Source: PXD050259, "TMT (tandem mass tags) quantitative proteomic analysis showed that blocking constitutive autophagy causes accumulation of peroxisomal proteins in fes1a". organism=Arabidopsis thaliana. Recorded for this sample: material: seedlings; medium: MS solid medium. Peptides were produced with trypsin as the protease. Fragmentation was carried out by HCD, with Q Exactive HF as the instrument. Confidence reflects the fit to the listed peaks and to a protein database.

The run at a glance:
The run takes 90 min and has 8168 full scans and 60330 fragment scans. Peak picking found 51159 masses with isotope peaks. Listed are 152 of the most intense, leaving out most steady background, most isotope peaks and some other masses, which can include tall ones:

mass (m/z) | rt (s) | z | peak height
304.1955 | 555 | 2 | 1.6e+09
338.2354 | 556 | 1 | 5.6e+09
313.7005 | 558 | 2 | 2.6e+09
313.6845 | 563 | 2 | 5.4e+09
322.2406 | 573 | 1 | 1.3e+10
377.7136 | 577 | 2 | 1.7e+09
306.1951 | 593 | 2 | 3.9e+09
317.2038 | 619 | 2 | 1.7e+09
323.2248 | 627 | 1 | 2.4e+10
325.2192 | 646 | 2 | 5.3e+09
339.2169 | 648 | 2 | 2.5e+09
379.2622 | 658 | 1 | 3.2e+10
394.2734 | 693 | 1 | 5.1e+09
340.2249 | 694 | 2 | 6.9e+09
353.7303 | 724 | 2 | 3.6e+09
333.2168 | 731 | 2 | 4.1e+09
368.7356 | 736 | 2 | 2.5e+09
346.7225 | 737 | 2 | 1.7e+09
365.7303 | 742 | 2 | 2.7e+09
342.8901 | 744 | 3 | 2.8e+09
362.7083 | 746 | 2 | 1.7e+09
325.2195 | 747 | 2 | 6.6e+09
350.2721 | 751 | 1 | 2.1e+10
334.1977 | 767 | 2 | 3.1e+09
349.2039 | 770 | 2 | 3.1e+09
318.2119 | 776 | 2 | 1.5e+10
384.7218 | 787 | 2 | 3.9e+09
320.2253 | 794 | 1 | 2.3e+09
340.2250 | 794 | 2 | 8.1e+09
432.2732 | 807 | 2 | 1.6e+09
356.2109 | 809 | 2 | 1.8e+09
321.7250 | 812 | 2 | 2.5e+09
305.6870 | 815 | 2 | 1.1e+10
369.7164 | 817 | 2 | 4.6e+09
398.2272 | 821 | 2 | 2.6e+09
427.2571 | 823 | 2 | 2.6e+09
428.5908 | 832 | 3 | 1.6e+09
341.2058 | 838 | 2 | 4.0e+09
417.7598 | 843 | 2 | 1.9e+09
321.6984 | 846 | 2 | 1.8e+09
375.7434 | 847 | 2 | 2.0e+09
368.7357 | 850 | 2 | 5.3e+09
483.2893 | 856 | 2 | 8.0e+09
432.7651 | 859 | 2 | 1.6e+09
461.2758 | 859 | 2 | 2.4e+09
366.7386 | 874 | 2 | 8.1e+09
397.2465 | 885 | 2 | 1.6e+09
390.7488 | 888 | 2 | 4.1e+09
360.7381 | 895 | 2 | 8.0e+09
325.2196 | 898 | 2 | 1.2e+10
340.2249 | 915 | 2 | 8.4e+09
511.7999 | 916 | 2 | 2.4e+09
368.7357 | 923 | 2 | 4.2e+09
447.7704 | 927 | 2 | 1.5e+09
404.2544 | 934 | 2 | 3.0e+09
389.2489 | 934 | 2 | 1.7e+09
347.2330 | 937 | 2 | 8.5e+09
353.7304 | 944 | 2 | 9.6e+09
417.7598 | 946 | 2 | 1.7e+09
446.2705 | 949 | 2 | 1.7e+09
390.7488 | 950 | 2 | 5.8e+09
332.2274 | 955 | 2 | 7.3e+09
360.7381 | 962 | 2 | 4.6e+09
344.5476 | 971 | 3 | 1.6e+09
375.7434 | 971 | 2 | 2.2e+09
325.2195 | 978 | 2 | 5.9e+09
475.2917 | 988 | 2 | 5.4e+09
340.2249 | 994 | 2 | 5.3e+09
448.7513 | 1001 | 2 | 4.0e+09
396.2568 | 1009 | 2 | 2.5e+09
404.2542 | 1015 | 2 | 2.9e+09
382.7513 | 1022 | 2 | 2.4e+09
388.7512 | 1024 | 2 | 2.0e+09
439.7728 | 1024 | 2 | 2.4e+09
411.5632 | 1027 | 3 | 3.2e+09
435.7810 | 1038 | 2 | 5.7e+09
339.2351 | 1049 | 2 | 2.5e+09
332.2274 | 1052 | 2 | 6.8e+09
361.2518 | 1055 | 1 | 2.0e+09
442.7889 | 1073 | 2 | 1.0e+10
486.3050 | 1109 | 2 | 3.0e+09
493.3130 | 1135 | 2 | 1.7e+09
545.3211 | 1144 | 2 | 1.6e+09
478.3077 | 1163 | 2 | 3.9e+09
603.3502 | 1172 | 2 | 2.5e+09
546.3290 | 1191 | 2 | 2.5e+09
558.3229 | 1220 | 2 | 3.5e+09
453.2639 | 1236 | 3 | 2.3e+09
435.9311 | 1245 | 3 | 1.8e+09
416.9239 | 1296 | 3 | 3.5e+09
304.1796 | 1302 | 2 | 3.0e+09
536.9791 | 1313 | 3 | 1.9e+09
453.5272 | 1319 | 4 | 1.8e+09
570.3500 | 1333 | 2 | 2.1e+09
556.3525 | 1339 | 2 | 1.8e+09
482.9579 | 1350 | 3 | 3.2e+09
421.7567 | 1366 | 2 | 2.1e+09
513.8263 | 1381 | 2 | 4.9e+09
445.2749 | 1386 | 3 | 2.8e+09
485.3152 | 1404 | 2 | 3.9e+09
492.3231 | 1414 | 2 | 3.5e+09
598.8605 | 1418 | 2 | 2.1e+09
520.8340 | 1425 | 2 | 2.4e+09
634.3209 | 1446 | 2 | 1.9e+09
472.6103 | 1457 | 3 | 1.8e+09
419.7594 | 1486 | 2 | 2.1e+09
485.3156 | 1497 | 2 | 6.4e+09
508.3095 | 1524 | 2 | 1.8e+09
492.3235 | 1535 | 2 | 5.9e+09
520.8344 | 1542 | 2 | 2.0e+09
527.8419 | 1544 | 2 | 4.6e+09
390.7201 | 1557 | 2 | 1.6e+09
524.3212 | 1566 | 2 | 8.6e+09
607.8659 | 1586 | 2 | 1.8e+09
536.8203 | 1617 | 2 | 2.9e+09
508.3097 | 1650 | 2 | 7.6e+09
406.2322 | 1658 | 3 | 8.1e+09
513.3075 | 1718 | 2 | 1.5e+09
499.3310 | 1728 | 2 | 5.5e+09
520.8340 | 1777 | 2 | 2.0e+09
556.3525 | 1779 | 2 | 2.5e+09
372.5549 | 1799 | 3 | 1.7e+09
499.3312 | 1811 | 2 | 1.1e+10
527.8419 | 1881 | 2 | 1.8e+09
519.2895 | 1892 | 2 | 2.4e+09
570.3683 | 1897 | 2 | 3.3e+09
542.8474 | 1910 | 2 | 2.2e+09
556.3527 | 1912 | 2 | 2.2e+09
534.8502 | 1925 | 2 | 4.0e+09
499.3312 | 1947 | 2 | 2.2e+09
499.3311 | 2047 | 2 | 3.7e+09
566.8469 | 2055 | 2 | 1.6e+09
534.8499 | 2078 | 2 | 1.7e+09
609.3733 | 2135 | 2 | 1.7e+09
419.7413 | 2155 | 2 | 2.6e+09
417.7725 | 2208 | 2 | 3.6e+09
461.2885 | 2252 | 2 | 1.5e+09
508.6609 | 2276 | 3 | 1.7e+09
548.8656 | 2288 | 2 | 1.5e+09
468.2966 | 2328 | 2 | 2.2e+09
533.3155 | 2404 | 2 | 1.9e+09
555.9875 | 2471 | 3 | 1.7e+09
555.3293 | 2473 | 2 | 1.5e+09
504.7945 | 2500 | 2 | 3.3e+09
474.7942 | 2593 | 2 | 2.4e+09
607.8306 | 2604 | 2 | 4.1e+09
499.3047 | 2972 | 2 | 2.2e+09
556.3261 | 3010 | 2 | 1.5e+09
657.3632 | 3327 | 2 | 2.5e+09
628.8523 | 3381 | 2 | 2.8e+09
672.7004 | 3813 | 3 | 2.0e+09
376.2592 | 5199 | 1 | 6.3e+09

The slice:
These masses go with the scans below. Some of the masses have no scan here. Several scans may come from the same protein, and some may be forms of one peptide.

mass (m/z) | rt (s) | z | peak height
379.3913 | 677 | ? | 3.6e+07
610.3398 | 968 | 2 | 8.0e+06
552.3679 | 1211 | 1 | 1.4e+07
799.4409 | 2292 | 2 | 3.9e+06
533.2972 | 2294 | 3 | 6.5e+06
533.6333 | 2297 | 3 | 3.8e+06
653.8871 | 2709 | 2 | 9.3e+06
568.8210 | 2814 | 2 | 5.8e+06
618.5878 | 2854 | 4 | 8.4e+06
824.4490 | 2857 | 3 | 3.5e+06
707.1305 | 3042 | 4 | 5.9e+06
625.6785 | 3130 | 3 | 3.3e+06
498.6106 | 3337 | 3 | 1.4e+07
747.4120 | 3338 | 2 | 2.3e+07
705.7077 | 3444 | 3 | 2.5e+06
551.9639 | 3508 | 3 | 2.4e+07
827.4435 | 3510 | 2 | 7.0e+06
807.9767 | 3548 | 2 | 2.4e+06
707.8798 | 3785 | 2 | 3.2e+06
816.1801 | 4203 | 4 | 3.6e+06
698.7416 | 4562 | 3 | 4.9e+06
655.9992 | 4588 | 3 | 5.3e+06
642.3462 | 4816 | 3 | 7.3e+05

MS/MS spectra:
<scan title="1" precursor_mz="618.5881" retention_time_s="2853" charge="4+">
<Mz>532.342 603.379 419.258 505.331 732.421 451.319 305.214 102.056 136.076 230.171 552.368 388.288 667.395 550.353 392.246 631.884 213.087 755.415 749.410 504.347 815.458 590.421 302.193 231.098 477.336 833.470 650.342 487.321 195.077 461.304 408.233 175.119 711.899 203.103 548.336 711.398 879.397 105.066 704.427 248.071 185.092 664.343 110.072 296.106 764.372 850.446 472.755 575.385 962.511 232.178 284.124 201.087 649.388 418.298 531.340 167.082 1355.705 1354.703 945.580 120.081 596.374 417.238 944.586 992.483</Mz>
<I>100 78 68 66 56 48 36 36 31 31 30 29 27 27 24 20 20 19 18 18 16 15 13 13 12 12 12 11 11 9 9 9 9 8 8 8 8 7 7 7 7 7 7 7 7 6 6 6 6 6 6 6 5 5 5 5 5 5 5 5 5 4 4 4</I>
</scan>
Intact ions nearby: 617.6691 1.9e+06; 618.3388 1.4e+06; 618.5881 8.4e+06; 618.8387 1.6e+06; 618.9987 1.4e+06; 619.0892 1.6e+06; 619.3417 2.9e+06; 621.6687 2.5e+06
Candidates: {"[TMTpro]-NLAETESC[Carbamidomethyl]YK[TMTpro]DTK[TMTpro]": "99%"}
Source protein: Photosynthetic NDH subunit of lumenal location 3, chloroplastic (PNSL3, Q9SGH4)
Ions assigned:
mz,ion
451.319,y1
552.368,y2
667.395,y3
550.353,y4²⁺
631.884,y5²⁺
711.899,y6²⁺
755.415,y7²⁺
419.258,b1
532.342,b2
603.379,b3
732.421,b4
833.470,b5
962.511,b6
649.388,y3-H2O
815.458,b5-H2O
504.347,a2
575.385,a3
704.427,a4
201.087,internal-AE
203.103,internal-ET-CO
213.087,internal-ET-H2O
231.098,internal-ET
248.071,internal-SC[Carbamidomethyl]
548.336,internal-K[TMTpro]D
596.374,internal-YK[TMTpro]
711.398,internal-YK[TMTpro]D
102.056,imm(E)
136.076,imm(Y)
305.214,tag ion

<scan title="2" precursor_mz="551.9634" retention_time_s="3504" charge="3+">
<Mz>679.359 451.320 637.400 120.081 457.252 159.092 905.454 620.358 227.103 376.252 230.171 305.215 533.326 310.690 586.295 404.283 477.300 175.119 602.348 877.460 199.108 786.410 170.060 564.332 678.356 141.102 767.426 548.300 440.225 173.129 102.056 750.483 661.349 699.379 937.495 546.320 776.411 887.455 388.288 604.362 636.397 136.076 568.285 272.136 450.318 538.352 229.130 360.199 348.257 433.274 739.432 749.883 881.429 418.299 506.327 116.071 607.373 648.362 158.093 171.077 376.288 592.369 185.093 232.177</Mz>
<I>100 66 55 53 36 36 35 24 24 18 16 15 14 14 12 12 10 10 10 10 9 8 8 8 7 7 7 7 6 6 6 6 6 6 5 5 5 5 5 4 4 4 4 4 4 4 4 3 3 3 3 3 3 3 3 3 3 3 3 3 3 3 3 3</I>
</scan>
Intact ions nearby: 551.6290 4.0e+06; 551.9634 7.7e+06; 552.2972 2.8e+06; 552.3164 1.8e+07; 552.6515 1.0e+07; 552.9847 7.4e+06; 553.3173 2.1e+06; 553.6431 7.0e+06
Candidates: {"[TMTpro]-VESFTSIEPANR": "99%"}
Source protein: Dolichyl-diphosphooligosaccharide--protein glycosyltransferase subunit 1B (OST1B, Q9ZUA0)
Ions assigned:
mz,ion
175.119,y1
360.199,y3
457.252,y4
229.130,y4²⁺
586.295,y5
699.379,y6
786.410,y7
887.455,y8
404.283,b1
533.326,b2
620.358,b3
767.426,b4
158.093,y1-NH3
272.136,y2-NH3
440.225,y4-NH3
568.285,y5-H2O
602.348,b3-H2O
937.495,b6-H2O
376.288,a1
592.369,a3
739.432,a4
102.056,imm(E)
120.081,imm(F)
305.215,tag ion
Likely interfering peptide: [TMTpro]-ATSDPEIWK[TMTpro], charge 3, m/z 552.32; its peaks: y1 451.320, b2 477.300, b3 564.332, y2 637.400, b4 679.359, y3 750.483, b5 776.411, b6 905.454

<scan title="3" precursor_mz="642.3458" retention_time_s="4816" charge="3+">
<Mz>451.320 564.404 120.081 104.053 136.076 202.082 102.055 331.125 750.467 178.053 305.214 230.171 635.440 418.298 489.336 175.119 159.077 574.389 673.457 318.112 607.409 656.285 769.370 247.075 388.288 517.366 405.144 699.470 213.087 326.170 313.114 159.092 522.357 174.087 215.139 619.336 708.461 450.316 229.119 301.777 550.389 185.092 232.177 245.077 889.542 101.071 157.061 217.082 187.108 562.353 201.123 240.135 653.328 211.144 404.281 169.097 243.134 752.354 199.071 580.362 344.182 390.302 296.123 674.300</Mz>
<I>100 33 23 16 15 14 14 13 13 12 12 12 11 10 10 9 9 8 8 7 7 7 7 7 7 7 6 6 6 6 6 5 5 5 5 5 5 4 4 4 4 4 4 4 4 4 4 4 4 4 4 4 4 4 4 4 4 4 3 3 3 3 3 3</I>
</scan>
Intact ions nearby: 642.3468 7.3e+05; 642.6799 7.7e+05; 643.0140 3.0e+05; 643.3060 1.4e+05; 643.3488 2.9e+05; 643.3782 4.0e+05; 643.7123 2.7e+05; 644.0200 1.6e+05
Candidates: {"NSEIETLVSAMDALK[TMTpro]": "99%"}
Source protein: Golgin candidate 1 (GC1, Q8S8N9)
Ions assigned:
mz,ion
451.320,y1
564.404,y2
635.440,y3
750.467,y4
202.082,b2
331.125,b3
674.300,b6
313.114,b3-H2O
656.285,b6-H2O
769.370,b7-H2O
174.087,a2
159.077,internal-SA
169.097,internal-VS-H2O
187.108,internal-VS
199.071,internal-SE-H2O
215.139,internal-TL
217.082,internal-SE
243.134,internal-EI
247.075,internal-MD
318.112,internal-AMD
326.170,internal-IET-H2O
344.182,internal-IET
405.144,internal-SAMD
102.055,imm(E)
104.053,imm(M)
305.214,tag ion

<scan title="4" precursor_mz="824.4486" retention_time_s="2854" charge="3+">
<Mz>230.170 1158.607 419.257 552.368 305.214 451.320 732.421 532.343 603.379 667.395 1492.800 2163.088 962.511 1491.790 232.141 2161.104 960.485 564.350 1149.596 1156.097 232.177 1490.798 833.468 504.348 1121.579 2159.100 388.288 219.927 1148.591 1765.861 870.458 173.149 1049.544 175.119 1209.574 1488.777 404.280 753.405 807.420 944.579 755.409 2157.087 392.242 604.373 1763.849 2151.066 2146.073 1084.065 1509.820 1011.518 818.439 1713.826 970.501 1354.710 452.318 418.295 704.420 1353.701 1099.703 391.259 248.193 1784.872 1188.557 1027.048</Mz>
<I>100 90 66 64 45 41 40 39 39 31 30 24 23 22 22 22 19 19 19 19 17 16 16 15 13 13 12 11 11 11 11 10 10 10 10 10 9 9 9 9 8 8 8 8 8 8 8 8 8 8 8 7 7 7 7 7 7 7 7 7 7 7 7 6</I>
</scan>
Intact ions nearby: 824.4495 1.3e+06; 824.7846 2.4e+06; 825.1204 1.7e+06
The same neutral mass as scan 1, at another charge and at about the same time. Recurring here: scan 1's b3, b4, b5, b6, y1, y2, y3 and y7²⁺.
Candidates: {"[TMTpro]-NLAETESC[Carbamidomethyl]YK[TMTpro]DTK[TMTpro]": "99%"}
Source protein: Photosynthetic NDH subunit of lumenal location 3, chloroplastic (PNSL3, Q9SGH4)
Ions assigned:
mz,ion
451.320,y1
552.368,y2
667.395,y3
1099.703,y4
1509.820,y7
755.409,y7²⁺
870.458,y9²⁺
970.501,y11²⁺
1027.048,y12²⁺
419.257,b1
532.343,b2
603.379,b3
732.421,b4
833.468,b5
962.511,b6
1049.544,b7
1209.574,b8
960.485,b11²⁺
1492.800,y7-NH3
391.259,a1
504.348,a2
818.439,prec-H2O³⁺
305.214,tag ion

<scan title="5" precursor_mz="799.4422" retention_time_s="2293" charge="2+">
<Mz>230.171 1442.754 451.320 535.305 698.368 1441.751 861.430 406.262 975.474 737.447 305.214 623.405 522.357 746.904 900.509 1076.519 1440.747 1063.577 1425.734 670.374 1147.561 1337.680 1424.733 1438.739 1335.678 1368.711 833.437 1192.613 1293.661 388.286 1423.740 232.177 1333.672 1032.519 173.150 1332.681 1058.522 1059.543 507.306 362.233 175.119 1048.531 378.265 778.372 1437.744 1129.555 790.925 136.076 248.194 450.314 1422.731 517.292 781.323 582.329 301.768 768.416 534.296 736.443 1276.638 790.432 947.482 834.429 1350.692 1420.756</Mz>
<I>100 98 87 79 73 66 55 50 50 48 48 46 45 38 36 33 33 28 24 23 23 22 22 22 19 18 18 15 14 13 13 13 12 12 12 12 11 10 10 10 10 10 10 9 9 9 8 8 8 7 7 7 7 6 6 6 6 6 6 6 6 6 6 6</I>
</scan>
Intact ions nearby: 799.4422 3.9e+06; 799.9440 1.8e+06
Candidates: {"[TMTpro]-TEYYNTAK[TMTpro]": "99%"}
Source protein: Beta-galactosidase 2 (BGAL2, Q9LFA6) (or a close relative)
Ions assigned:
mz,ion
451.320,y1
522.357,y2
623.405,y3
737.447,y4
900.509,y5
1063.577,y6
1192.613,y7
406.262,b1
535.305,b2
698.368,b3
861.430,b4
975.474,b5
1076.519,b6
1147.561,b7
517.292,b2-H2O
1129.555,b7-H2O
378.265,a1
507.306,a2
670.374,a3
833.437,a4
947.482,a5
1048.531,a6
790.432,prec-H2O²⁺
790.925,prec-NH3²⁺
136.076,imm(Y)
305.214,tag ion

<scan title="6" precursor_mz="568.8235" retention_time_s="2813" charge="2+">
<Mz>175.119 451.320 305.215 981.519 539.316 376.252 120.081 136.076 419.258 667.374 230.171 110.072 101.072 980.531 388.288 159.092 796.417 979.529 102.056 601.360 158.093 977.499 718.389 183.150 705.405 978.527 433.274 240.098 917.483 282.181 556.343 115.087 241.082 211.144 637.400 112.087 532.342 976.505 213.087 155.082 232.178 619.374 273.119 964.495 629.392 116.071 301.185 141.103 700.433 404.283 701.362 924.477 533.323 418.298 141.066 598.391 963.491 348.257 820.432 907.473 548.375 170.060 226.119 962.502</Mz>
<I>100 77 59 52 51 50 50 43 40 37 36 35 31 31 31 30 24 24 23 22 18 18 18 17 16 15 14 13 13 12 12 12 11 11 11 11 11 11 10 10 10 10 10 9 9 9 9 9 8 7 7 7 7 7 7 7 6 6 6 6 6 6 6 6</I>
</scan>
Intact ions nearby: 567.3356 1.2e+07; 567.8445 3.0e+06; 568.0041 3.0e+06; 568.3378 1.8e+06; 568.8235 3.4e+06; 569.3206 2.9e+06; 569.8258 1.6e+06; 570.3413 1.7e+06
Candidates: {"[TMTpro]-NPIAFDR": "95%"}
Source protein: Amidase 1 (AMI1, Q9FR37)
Ions assigned:
mz,ion
175.119,y1
718.389,y6
419.258,b1
629.392,b3
700.433,b4
158.093,y1-NH3
273.119,y2-NH3
701.362,y6-NH3
282.181,internal-PIA
112.087,imm(R-NH3)
120.081,imm(F)
305.215,tag ion

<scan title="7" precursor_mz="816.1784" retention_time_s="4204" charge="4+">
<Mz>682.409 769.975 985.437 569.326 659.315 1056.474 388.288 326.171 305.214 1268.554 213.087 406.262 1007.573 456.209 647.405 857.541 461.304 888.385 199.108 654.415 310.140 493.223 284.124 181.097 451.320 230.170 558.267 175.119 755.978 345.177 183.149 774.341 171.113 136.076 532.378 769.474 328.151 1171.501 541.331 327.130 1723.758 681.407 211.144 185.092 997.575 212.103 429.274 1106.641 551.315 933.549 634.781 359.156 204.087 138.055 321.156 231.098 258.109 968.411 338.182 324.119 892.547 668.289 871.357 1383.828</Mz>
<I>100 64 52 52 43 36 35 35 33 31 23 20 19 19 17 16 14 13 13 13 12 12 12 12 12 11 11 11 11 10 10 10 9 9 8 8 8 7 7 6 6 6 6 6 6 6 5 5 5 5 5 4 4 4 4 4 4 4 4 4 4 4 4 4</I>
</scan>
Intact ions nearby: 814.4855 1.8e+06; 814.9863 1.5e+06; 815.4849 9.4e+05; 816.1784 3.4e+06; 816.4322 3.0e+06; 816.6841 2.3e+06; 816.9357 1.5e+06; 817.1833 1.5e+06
Candidates: {"[TMTpro]-TYLPLDVK[TMTpro]PTEQPDAPNDTGYYR": "99%"}
Source protein: Dolichyl-diphosphooligosaccharide--protein glycosyltransferase subunit 1B (OST1B, Q9ZUA0)
Ions assigned:
mz,ion
175.119,y1
338.182,y2
558.267,y4
659.315,y5
774.341,y6
888.385,y7
985.437,y8
493.223,y8²⁺
1056.474,y9
1171.501,y10
1268.554,y11
634.781,y11²⁺
1723.758,y15
406.262,b1
569.326,b2
682.409,b3
892.547,b5
1007.573,b6
1106.641,b7
769.975,b8²⁺
933.549,b11²⁺
997.575,b12²⁺
321.156,y2-NH3
871.357,y7-NH3
968.411,y8-NH3
551.315,b2-H2O
541.331,a2
654.415,a3
171.113,internal-PT-CO
181.097,internal-PT-H2O
183.149,internal-LP-CO
185.092,internal-PD-CO
199.108,internal-PT
211.144,internal-LP
212.103,internal-PN
213.087,internal-PD
231.098,internal-TE
258.109,internal-EQ
284.124,internal-PDA
310.140,internal-PTE-H2O
326.171,internal-PLD
327.130,internal-PND
328.151,internal-PTE
359.156,internal-TEQ
456.209,internal-PTEQ
532.378,internal-VK[TMTpro]
647.405,internal-DVK[TMTpro]
668.289,internal-PTEQPD
857.541,internal-PLDVK[TMTpro]
136.076,imm(Y)
305.214,tag ion

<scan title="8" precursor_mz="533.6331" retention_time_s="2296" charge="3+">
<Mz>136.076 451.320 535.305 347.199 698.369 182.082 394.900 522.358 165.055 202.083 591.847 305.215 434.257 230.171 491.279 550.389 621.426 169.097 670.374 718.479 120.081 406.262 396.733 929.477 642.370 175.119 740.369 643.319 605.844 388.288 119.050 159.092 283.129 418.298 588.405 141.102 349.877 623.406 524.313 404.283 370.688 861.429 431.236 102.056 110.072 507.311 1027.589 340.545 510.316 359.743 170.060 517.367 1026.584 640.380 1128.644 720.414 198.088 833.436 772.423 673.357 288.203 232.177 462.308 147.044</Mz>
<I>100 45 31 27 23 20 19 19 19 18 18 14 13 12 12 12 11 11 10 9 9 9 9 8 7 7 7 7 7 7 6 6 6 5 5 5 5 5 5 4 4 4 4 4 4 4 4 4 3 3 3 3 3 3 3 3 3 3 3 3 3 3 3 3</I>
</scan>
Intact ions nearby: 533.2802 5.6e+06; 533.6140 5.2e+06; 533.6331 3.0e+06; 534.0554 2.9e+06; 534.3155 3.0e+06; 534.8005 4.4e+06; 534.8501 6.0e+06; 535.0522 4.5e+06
Candidates: {"[TMTpro]-TEYYNTAK[TMTpro] at M+1": "98%"}
Source protein: Beta-galactosidase 2 (BGAL2, Q9LFA6) (or a close relative)
Ions assigned:
mz,ion
451.320,y1
522.358,y2
623.406,y3
406.262,b1
535.305,b2
698.369,b3
861.429,b4
507.311,a2
670.374,a3
833.436,a4
102.056,imm(E)
136.076,imm(Y)
305.215,tag ion

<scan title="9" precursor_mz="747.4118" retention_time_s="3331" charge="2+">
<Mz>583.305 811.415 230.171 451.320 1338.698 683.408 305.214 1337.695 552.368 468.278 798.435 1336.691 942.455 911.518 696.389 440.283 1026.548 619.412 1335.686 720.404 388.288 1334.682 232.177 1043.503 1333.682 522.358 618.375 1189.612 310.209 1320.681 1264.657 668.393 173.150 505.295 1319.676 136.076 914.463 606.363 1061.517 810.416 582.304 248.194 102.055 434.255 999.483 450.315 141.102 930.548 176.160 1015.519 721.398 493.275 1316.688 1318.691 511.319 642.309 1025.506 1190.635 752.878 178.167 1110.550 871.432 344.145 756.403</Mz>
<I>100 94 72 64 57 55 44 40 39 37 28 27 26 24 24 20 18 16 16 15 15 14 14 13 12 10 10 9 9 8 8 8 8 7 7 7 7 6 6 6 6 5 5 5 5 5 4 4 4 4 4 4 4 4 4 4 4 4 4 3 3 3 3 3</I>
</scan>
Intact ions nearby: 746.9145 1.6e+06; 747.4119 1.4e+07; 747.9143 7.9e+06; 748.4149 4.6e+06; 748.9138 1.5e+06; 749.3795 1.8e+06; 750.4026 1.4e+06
Candidates: {"[TMTpro]-YDIDMTK[TMTpro]": "99%"}
Source protein: NADH dehydrogenase [ubiquinone] iron-sulfur protein 8-A, mitochondrial (At1g79010, Q42599) (or a close relative)
Ions assigned:
mz,ion
451.320,y1
552.368,y2
683.408,y3
798.435,y4
911.518,y5
1026.548,y6
468.278,b1
583.305,b2
696.389,b3
811.415,b4
942.455,b5
1043.503,b6
440.283,a1
668.393,a3
914.463,a5
344.145,internal-DID
136.076,imm(Y)
305.214,tag ion

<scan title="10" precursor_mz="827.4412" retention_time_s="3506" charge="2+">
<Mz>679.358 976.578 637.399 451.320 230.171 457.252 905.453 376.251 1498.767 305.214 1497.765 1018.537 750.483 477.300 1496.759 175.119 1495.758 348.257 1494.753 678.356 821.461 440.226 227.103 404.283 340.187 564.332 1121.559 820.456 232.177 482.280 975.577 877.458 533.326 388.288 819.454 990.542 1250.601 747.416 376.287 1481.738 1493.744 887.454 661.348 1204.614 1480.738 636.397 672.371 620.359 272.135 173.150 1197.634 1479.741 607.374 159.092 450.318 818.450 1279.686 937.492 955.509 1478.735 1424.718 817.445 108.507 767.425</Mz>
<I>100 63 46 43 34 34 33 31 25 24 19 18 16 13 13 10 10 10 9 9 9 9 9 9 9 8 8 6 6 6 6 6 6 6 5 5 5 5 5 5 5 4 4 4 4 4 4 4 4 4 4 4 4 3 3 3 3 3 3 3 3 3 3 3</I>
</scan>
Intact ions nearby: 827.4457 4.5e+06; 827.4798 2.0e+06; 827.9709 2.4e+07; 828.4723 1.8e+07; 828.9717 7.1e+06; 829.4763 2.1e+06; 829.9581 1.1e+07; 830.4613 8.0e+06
The same neutral mass as scan 2, at another charge and at about the same time. Recurring here: scan 2's b1, b2, b3, b4, y1, y4 and y8.
Candidates: {"[TMTpro]-VESFTSIEPANR": "99%"}
Source protein: Dolichyl-diphosphooligosaccharide--protein glycosyltransferase subunit 1B (OST1B, Q9ZUA0)
Ions assigned:
mz,ion
175.119,y1
457.252,y4
887.454,y8
1121.559,y10
1250.601,y11
404.283,b1
533.326,b2
620.359,b3
767.425,b4
955.509,b6
1197.634,b8
272.135,y2-NH3
440.226,y4-NH3
937.492,b6-H2O
376.287,a1
305.214,tag ion
Likely interfering peptide: [TMTpro]-ATSDPEIWK[TMTpro], charge 2, m/z 827.97; its peaks: y1 451.320, b2 477.300, b3 564.332, y2 637.399, b4 679.358, y3 750.483, b6 905.453, y5 976.578, b7 1018.537, b8 1204.614, y8 1279.686

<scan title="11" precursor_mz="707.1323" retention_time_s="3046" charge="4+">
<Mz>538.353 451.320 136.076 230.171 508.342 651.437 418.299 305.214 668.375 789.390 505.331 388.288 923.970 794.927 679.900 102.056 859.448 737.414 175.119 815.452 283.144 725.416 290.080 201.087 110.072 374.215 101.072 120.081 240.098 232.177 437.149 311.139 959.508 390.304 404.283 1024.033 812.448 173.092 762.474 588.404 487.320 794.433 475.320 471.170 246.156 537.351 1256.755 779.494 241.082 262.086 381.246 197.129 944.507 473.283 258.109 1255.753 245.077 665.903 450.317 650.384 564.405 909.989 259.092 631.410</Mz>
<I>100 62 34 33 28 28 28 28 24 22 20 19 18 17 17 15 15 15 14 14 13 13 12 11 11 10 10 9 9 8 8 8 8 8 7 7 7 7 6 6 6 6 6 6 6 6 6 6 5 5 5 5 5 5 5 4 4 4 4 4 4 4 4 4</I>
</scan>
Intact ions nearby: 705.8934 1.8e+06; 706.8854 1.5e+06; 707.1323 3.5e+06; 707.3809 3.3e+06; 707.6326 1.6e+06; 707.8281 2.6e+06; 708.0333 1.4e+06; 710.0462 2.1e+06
Candidates: {"[TMTpro]-ISYGSNK[TMTpro]DDEEAEQLSK[TMTpro]": "99%"}
Source protein: NADH dehydrogenase [ubiquinone] iron-sulfur protein 8-A, mitochondrial (At1g79010, Q42599)
Ions assigned:
mz,ion
451.320,y1
538.353,y2
651.437,y3
779.494,y4
418.299,b1
505.331,b2
725.416,b4
812.448,b5
679.900,b7²⁺
737.414,b8²⁺
794.927,b9²⁺
859.448,b10²⁺
923.970,b11²⁺
762.474,y4-NH3
381.246,y4-H2O²⁺
487.320,b2-H2O
650.384,b3-H2O
794.433,b5-H2O
390.304,a1
173.092,internal-EA-CO
201.087,internal-EA
240.098,internal-EQ-H2O
241.082,internal-EE-H2O
245.077,internal-DE
258.109,internal-EQ
259.092,internal-EE
101.072,imm(Q)
102.056,imm(E)
136.076,imm(Y)
305.214,tag ion

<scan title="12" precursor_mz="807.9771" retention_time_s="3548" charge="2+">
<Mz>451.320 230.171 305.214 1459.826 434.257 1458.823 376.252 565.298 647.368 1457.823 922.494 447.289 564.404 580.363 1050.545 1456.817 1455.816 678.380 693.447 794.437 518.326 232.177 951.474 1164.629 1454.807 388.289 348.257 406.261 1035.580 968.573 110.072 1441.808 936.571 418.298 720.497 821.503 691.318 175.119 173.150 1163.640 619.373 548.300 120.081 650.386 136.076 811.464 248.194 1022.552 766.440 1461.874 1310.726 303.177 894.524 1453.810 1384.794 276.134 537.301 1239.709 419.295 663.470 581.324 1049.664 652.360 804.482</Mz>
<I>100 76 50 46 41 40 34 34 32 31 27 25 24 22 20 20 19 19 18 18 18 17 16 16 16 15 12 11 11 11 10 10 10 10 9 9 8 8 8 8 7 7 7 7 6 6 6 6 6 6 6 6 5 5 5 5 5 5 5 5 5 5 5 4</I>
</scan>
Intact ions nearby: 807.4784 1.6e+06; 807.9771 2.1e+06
Candidates: {"[TMTpro]-AAAEFQLEK[TMTpro]": "90%"}
Source protein: Golgin candidate 1 (GC1, Q8S8N9)
Ions assigned:
mz,ion
451.320,y1
580.363,y2
693.447,y3
821.503,y4
968.573,y5
376.252,b1
447.289,b2
518.326,b3
647.368,b4
794.437,b5
922.494,b6
1035.580,b7
1164.629,b8
804.482,y4-NH3
348.257,a1
419.295,a2
619.373,a4
766.440,a5
120.081,imm(F)
305.214,tag ion

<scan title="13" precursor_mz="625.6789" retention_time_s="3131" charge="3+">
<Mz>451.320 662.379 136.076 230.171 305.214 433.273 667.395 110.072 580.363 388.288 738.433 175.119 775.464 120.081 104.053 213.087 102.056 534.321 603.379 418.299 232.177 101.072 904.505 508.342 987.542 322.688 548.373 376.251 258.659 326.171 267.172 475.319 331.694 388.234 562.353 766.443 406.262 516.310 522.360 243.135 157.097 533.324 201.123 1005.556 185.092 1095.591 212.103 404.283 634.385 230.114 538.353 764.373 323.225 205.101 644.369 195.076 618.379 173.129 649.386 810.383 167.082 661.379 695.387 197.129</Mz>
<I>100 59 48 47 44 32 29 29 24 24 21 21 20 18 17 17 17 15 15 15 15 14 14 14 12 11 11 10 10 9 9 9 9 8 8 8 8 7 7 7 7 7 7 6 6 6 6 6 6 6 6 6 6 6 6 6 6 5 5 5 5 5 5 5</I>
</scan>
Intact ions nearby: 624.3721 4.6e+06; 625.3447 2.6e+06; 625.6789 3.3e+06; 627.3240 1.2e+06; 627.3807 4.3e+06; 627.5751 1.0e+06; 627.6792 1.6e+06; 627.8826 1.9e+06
Candidates: {"[TMTpro]-QTQLETMASEK[TMTpro] at M+1": "99%"}
Source protein: Golgin candidate 1 (GC1, Q8S8N9)
Ions assigned:
mz,ion
451.320,y1
580.363,y2
667.395,y3
738.433,y4
433.273,b1
534.321,b2
662.379,b3
775.464,b4
904.505,b5
1005.556,b6
562.353,y2-H2O
649.386,y3-H2O
516.310,b2-H2O
644.369,b3-H2O
987.542,b6-H2O
634.385,a3
212.103,internal-TQ-H2O
230.114,internal-TQ
243.135,internal-LE
101.072,imm(Q)
102.056,imm(E)
104.053,imm(M)
305.214,tag ion

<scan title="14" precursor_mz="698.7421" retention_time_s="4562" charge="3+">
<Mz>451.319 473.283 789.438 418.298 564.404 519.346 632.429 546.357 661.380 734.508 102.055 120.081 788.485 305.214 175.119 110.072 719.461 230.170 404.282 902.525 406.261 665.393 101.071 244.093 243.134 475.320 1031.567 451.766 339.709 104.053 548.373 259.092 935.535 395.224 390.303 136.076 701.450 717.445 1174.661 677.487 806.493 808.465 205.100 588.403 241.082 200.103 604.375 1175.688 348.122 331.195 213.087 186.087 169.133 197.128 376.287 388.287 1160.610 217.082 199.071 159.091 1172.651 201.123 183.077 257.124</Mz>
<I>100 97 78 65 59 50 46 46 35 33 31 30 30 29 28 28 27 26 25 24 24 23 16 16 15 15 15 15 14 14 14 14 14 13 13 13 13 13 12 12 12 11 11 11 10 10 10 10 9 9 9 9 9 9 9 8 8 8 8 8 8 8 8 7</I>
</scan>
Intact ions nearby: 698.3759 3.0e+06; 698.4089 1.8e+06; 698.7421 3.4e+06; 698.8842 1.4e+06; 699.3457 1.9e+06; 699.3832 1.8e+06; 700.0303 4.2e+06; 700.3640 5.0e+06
Candidates: {"[TMTpro]-IQDQLEEAQGLLK[TMTpro] at M+1": "95%"}
Source protein: Golgin candidate 1 (GC1, Q8S8N9)
Ions assigned:
mz,ion
451.319,y1
564.404,y2
677.487,y3
734.508,y4
418.298,b1
546.357,b2
661.380,b3
789.438,b4
902.525,b5
1031.567,b6
1160.610,b7
1174.661,y8-NH3
390.303,a1
257.124,internal-AQG
101.071,imm(Q)
102.055,imm(E)
305.214,tag ion

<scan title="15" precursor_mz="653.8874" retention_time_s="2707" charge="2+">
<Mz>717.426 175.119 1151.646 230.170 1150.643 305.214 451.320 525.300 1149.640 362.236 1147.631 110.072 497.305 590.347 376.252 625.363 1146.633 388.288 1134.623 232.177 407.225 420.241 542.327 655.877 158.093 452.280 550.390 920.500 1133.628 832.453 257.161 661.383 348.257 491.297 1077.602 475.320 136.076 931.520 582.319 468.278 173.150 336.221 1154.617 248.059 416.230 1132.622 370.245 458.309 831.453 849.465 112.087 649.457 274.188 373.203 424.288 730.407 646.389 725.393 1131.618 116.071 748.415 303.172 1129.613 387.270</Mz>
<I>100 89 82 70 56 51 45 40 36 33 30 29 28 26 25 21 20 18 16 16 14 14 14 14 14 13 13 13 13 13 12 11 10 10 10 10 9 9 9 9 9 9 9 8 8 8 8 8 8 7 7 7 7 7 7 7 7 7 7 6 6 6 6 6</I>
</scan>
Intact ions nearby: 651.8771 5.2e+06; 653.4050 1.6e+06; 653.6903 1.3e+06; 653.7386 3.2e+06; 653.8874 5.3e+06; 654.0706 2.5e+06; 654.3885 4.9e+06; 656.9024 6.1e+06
Candidates: {"[TMTpro]-AVDASTALVR": "99%"}
Source protein: Golgin candidate 1 (GC1, Q8S8N9)
Ions assigned:
mz,ion
175.119,y1
274.188,y2
387.270,y3
458.309,y4
646.389,y6
717.426,y7
832.453,y8
931.520,y9
376.252,b1
475.320,b2
590.347,b3
661.383,b4
748.415,b5
849.465,b6
920.500,b7
158.093,y1-NH3
257.161,y2-NH3
370.245,y3-NH3
542.327,y5-NH3
730.407,b5-H2O
831.453,b6-H2O
348.257,a1
112.087,imm(R-NH3)
305.214,tag ion

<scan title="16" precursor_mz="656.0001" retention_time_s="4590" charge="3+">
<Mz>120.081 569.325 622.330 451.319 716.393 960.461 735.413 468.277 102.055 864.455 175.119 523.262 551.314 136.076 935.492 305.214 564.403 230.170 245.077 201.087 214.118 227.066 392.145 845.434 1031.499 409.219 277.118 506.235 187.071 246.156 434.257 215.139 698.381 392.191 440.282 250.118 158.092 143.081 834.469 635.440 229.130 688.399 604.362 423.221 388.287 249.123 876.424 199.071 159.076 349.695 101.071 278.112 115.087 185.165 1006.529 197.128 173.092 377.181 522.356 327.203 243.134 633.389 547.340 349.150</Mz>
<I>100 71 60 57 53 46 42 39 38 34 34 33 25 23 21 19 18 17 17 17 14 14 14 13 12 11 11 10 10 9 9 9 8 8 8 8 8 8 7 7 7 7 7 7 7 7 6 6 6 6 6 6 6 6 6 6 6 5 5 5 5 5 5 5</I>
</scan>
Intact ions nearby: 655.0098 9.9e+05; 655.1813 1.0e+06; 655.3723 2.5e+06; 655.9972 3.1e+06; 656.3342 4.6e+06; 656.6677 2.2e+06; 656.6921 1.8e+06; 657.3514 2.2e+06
Candidates: {"[TMTpro]-YTFEDAAEIVNYAR": "99%"}
Source protein: Beta-hexosaminidase 3 (HEXO3, Q8L7S6)
Ions assigned:
mz,ion
175.119,y1
246.156,y2
409.219,y3
523.262,y4
622.330,y5
735.413,y6
864.455,y7
935.492,y8
1006.529,y9
468.277,b1
569.325,b2
716.393,b3
845.434,b4
960.461,b5
1031.499,b6
158.092,y1-NH3
229.130,y2-NH3
392.191,y3-NH3
506.235,y4-NH3
551.314,b2-H2O
698.381,b3-H2O
440.282,a1
688.399,a3
115.087,internal-AA-CO
143.081,internal-AA
159.076,internal-DA-CO
173.092,internal-AE-CO
187.071,internal-DA
201.087,internal-AE
214.118,internal-VN
215.139,internal-EI-CO
227.066,internal-ED-H2O
243.134,internal-EI
245.077,internal-ED
249.123,internal-TF
250.118,internal-NY-CO
277.118,internal-FE
278.112,internal-NY
327.203,internal-IVN
349.150,internal-NYA
377.181,internal-VNY
392.145,internal-FED
102.055,imm(E)
120.081,imm(F)
136.076,imm(Y)
305.214,tag ion

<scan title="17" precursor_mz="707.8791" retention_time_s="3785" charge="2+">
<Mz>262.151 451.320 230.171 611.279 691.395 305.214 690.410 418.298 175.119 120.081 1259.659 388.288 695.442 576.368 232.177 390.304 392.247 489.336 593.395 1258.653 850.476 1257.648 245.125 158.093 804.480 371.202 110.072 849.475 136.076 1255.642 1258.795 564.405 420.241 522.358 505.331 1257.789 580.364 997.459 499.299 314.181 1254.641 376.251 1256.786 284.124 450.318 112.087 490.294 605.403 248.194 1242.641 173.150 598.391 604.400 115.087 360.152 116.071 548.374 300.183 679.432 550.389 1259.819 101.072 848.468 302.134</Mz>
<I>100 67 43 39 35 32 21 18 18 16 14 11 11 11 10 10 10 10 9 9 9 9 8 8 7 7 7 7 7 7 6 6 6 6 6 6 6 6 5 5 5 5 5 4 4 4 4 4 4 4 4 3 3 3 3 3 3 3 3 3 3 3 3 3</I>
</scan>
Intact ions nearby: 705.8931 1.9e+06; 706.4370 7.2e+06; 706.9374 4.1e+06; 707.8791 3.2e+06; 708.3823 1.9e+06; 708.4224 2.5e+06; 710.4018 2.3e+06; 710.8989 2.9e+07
Candidates: {"[TMTpro]-LASIDSFDSR": "99%"}
Source protein: non-specific serine/threonine protein kinase (AT9943_LOCUS10631, A0A7G2EMW4) (or a close relative)
Ions assigned:
mz,ion
175.119,y1
262.151,y2
611.279,y5
997.459,y9
418.298,b1
489.336,b2
576.368,b3
804.480,b5
158.093,y1-NH3
245.125,y2-NH3
360.152,y3-NH3
390.304,a1
548.374,a3
112.087,imm(R-NH3)
120.081,imm(F)
305.214,tag ion

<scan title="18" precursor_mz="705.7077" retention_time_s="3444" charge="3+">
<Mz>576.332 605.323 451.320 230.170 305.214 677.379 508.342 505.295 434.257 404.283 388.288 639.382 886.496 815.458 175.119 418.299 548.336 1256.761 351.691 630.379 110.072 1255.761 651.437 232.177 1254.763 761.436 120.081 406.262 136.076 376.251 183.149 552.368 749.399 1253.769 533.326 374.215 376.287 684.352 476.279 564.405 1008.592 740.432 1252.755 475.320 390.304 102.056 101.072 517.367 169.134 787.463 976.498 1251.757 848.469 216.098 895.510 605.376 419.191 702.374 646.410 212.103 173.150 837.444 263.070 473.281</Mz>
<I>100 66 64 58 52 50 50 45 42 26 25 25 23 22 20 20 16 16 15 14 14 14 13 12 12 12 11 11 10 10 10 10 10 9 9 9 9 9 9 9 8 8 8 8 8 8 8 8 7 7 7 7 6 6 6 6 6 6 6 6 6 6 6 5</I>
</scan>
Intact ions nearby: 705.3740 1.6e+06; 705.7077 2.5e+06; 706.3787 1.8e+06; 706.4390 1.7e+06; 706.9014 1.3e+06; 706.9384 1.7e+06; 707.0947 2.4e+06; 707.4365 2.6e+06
Candidates: {"[TMTpro]-GNEPLALDM[Oxidation]NTMGK[TMTpro]": "99%"}
Source protein: Beta-galactosidase 2 (BGAL2, Q9LFA6) (or a close relative)
Ions assigned:
mz,ion
451.320,y1
508.342,y2
639.382,y3
740.432,y4
476.279,b2
605.323,b3
702.374,b4
815.458,b5
886.496,b6
837.444,y5-NH3
787.463,a5
102.056,imm(E)
305.214,tag ion

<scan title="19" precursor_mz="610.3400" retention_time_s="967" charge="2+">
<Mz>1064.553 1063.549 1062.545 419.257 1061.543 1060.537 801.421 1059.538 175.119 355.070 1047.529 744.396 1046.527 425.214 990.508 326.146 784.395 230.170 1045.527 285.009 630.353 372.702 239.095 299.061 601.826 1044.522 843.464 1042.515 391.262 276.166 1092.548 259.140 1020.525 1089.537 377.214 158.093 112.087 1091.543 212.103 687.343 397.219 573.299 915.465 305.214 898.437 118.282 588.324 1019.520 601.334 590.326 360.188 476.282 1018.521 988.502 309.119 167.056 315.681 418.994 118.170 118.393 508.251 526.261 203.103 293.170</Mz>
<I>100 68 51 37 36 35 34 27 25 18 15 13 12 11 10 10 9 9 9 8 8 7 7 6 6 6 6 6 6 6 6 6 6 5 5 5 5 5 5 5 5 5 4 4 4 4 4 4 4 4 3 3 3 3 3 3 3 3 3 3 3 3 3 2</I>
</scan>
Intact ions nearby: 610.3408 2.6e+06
Candidates: {"[TMTpro]-NPNNVTTR": "99%"}
Source protein: Beta-hexosaminidase 3 (HEXO3, Q8L7S6)
Ions assigned:
mz,ion
175.119,y1
276.166,y2
377.214,y3
476.282,y4
590.326,y5
801.421,y7
419.257,b1
630.353,b3
744.396,b4
843.464,b5
158.093,y1-NH3
259.140,y2-NH3
360.188,y3-NH3
573.299,y5-NH3
687.343,y6-NH3
784.395,y7-NH3
391.262,a1
601.334,prec-H2O²⁺
601.826,prec-NH3²⁺
326.146,internal-PNN
425.214,internal-PNNV
526.261,internal-PNNVT
112.087,imm(R-NH3)
305.214,tag ion

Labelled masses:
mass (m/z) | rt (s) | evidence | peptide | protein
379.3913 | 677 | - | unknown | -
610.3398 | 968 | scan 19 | [TMTpro]-NPNNVTTR | HEXO3
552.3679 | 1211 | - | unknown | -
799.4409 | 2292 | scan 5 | [TMTpro]-TEYYNTAK[TMTpro] | BGAL2 (or a close relative)
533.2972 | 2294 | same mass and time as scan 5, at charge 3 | [TMTpro]-TEYYNTAK[TMTpro] | BGAL2 (or a close relative)
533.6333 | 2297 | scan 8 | [TMTpro]-TEYYNTAK[TMTpro] at M+1 | BGAL2 (or a close relative)
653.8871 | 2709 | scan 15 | [TMTpro]-AVDASTALVR | GC1
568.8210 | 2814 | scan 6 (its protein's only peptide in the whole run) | [TMTpro]-NPIAFDR | AMI1 (rests on one peptide)
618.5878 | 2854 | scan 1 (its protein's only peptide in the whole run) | [TMTpro]-NLAETESC[Carbamidomethyl]YK[TMTpro]DTK[TMTpro] | PNSL3 (rests on one peptide)
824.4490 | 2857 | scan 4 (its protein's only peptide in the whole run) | [TMTpro]-NLAETESC[Carbamidomethyl]YK[TMTpro]DTK[TMTpro] | PNSL3 (rests on one peptide)
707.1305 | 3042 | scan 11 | [TMTpro]-ISYGSNK[TMTpro]DDEEAEQLSK[TMTpro] | At1g79010
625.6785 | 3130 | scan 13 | [TMTpro]-QTQLETMASEK[TMTpro] at M+1 | GC1
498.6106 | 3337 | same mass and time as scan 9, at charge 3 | [TMTpro]-YDIDMTK[TMTpro] | At1g79010 (or a close relative)
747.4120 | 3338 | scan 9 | [TMTpro]-YDIDMTK[TMTpro] | At1g79010 (or a close relative)
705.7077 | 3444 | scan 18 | [TMTpro]-GNEPLALDM[Oxidation]NTMGK[TMTpro] | BGAL2 (or a close relative)
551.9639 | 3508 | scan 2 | [TMTpro]-VESFTSIEPANR | OST1B
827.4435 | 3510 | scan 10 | [TMTpro]-VESFTSIEPANR | OST1B
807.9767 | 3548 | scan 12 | [TMTpro]-AAAEFQLEK[TMTpro] | GC1
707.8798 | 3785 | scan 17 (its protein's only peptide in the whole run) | [TMTpro]-LASIDSFDSR | non-specific serine/threonine protein kinase (A0A7G2EMW4) (or a close relative) (rests on one peptide)
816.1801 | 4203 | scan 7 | [TMTpro]-TYLPLDVK[TMTpro]PTEQPDAPNDTGYYR | OST1B
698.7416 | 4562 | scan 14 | [TMTpro]-IQDQLEEAQGLLK[TMTpro] at M+1 | GC1
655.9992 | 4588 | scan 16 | [TMTpro]-YTFEDAAEIVNYAR | HEXO3
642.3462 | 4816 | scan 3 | NSEIETLVSAMDALK[TMTpro] | GC1

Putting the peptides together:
- Scans 2, 7 and 10: 2 peptides of Dolichyl-diphosphooligosaccharide--protein glycosyltransferase subunit 1B (OST1B, Q9ZUA0). These scans cover residues 90-112 and 180-191 of its 464 residues.
- Scans 3, 12, 13, 14 and 15: 5 peptides of Golgin candidate 1 (GC1, Q8S8N9). These scans cover residues 260-272, 353-367, 438-447 and 572-591 of its 707 residues.
- Scans 5, 8 and 18: 2 peptides of Beta-galactosidase 2 (BGAL2, Q9LFA6). These scans cover residues 409-416 and 630-643 of its 727 residues. Each could also come from a close relative.
- Scans 9 and 11: 2 peptides of NADH dehydrogenase [ubiquinone] iron-sulfur protein 8-A, mitochondrial (At1g79010, Q42599). These scans cover residues 38-54 and 155-161 of its 222 residues. 1 of the peptides could also come from a close relative.
- Scans 16 and 19: 2 peptides of Beta-hexosaminidase 3 (HEXO3, Q8L7S6). These scans cover residues 247-260 and 493-500 of its 535 residues.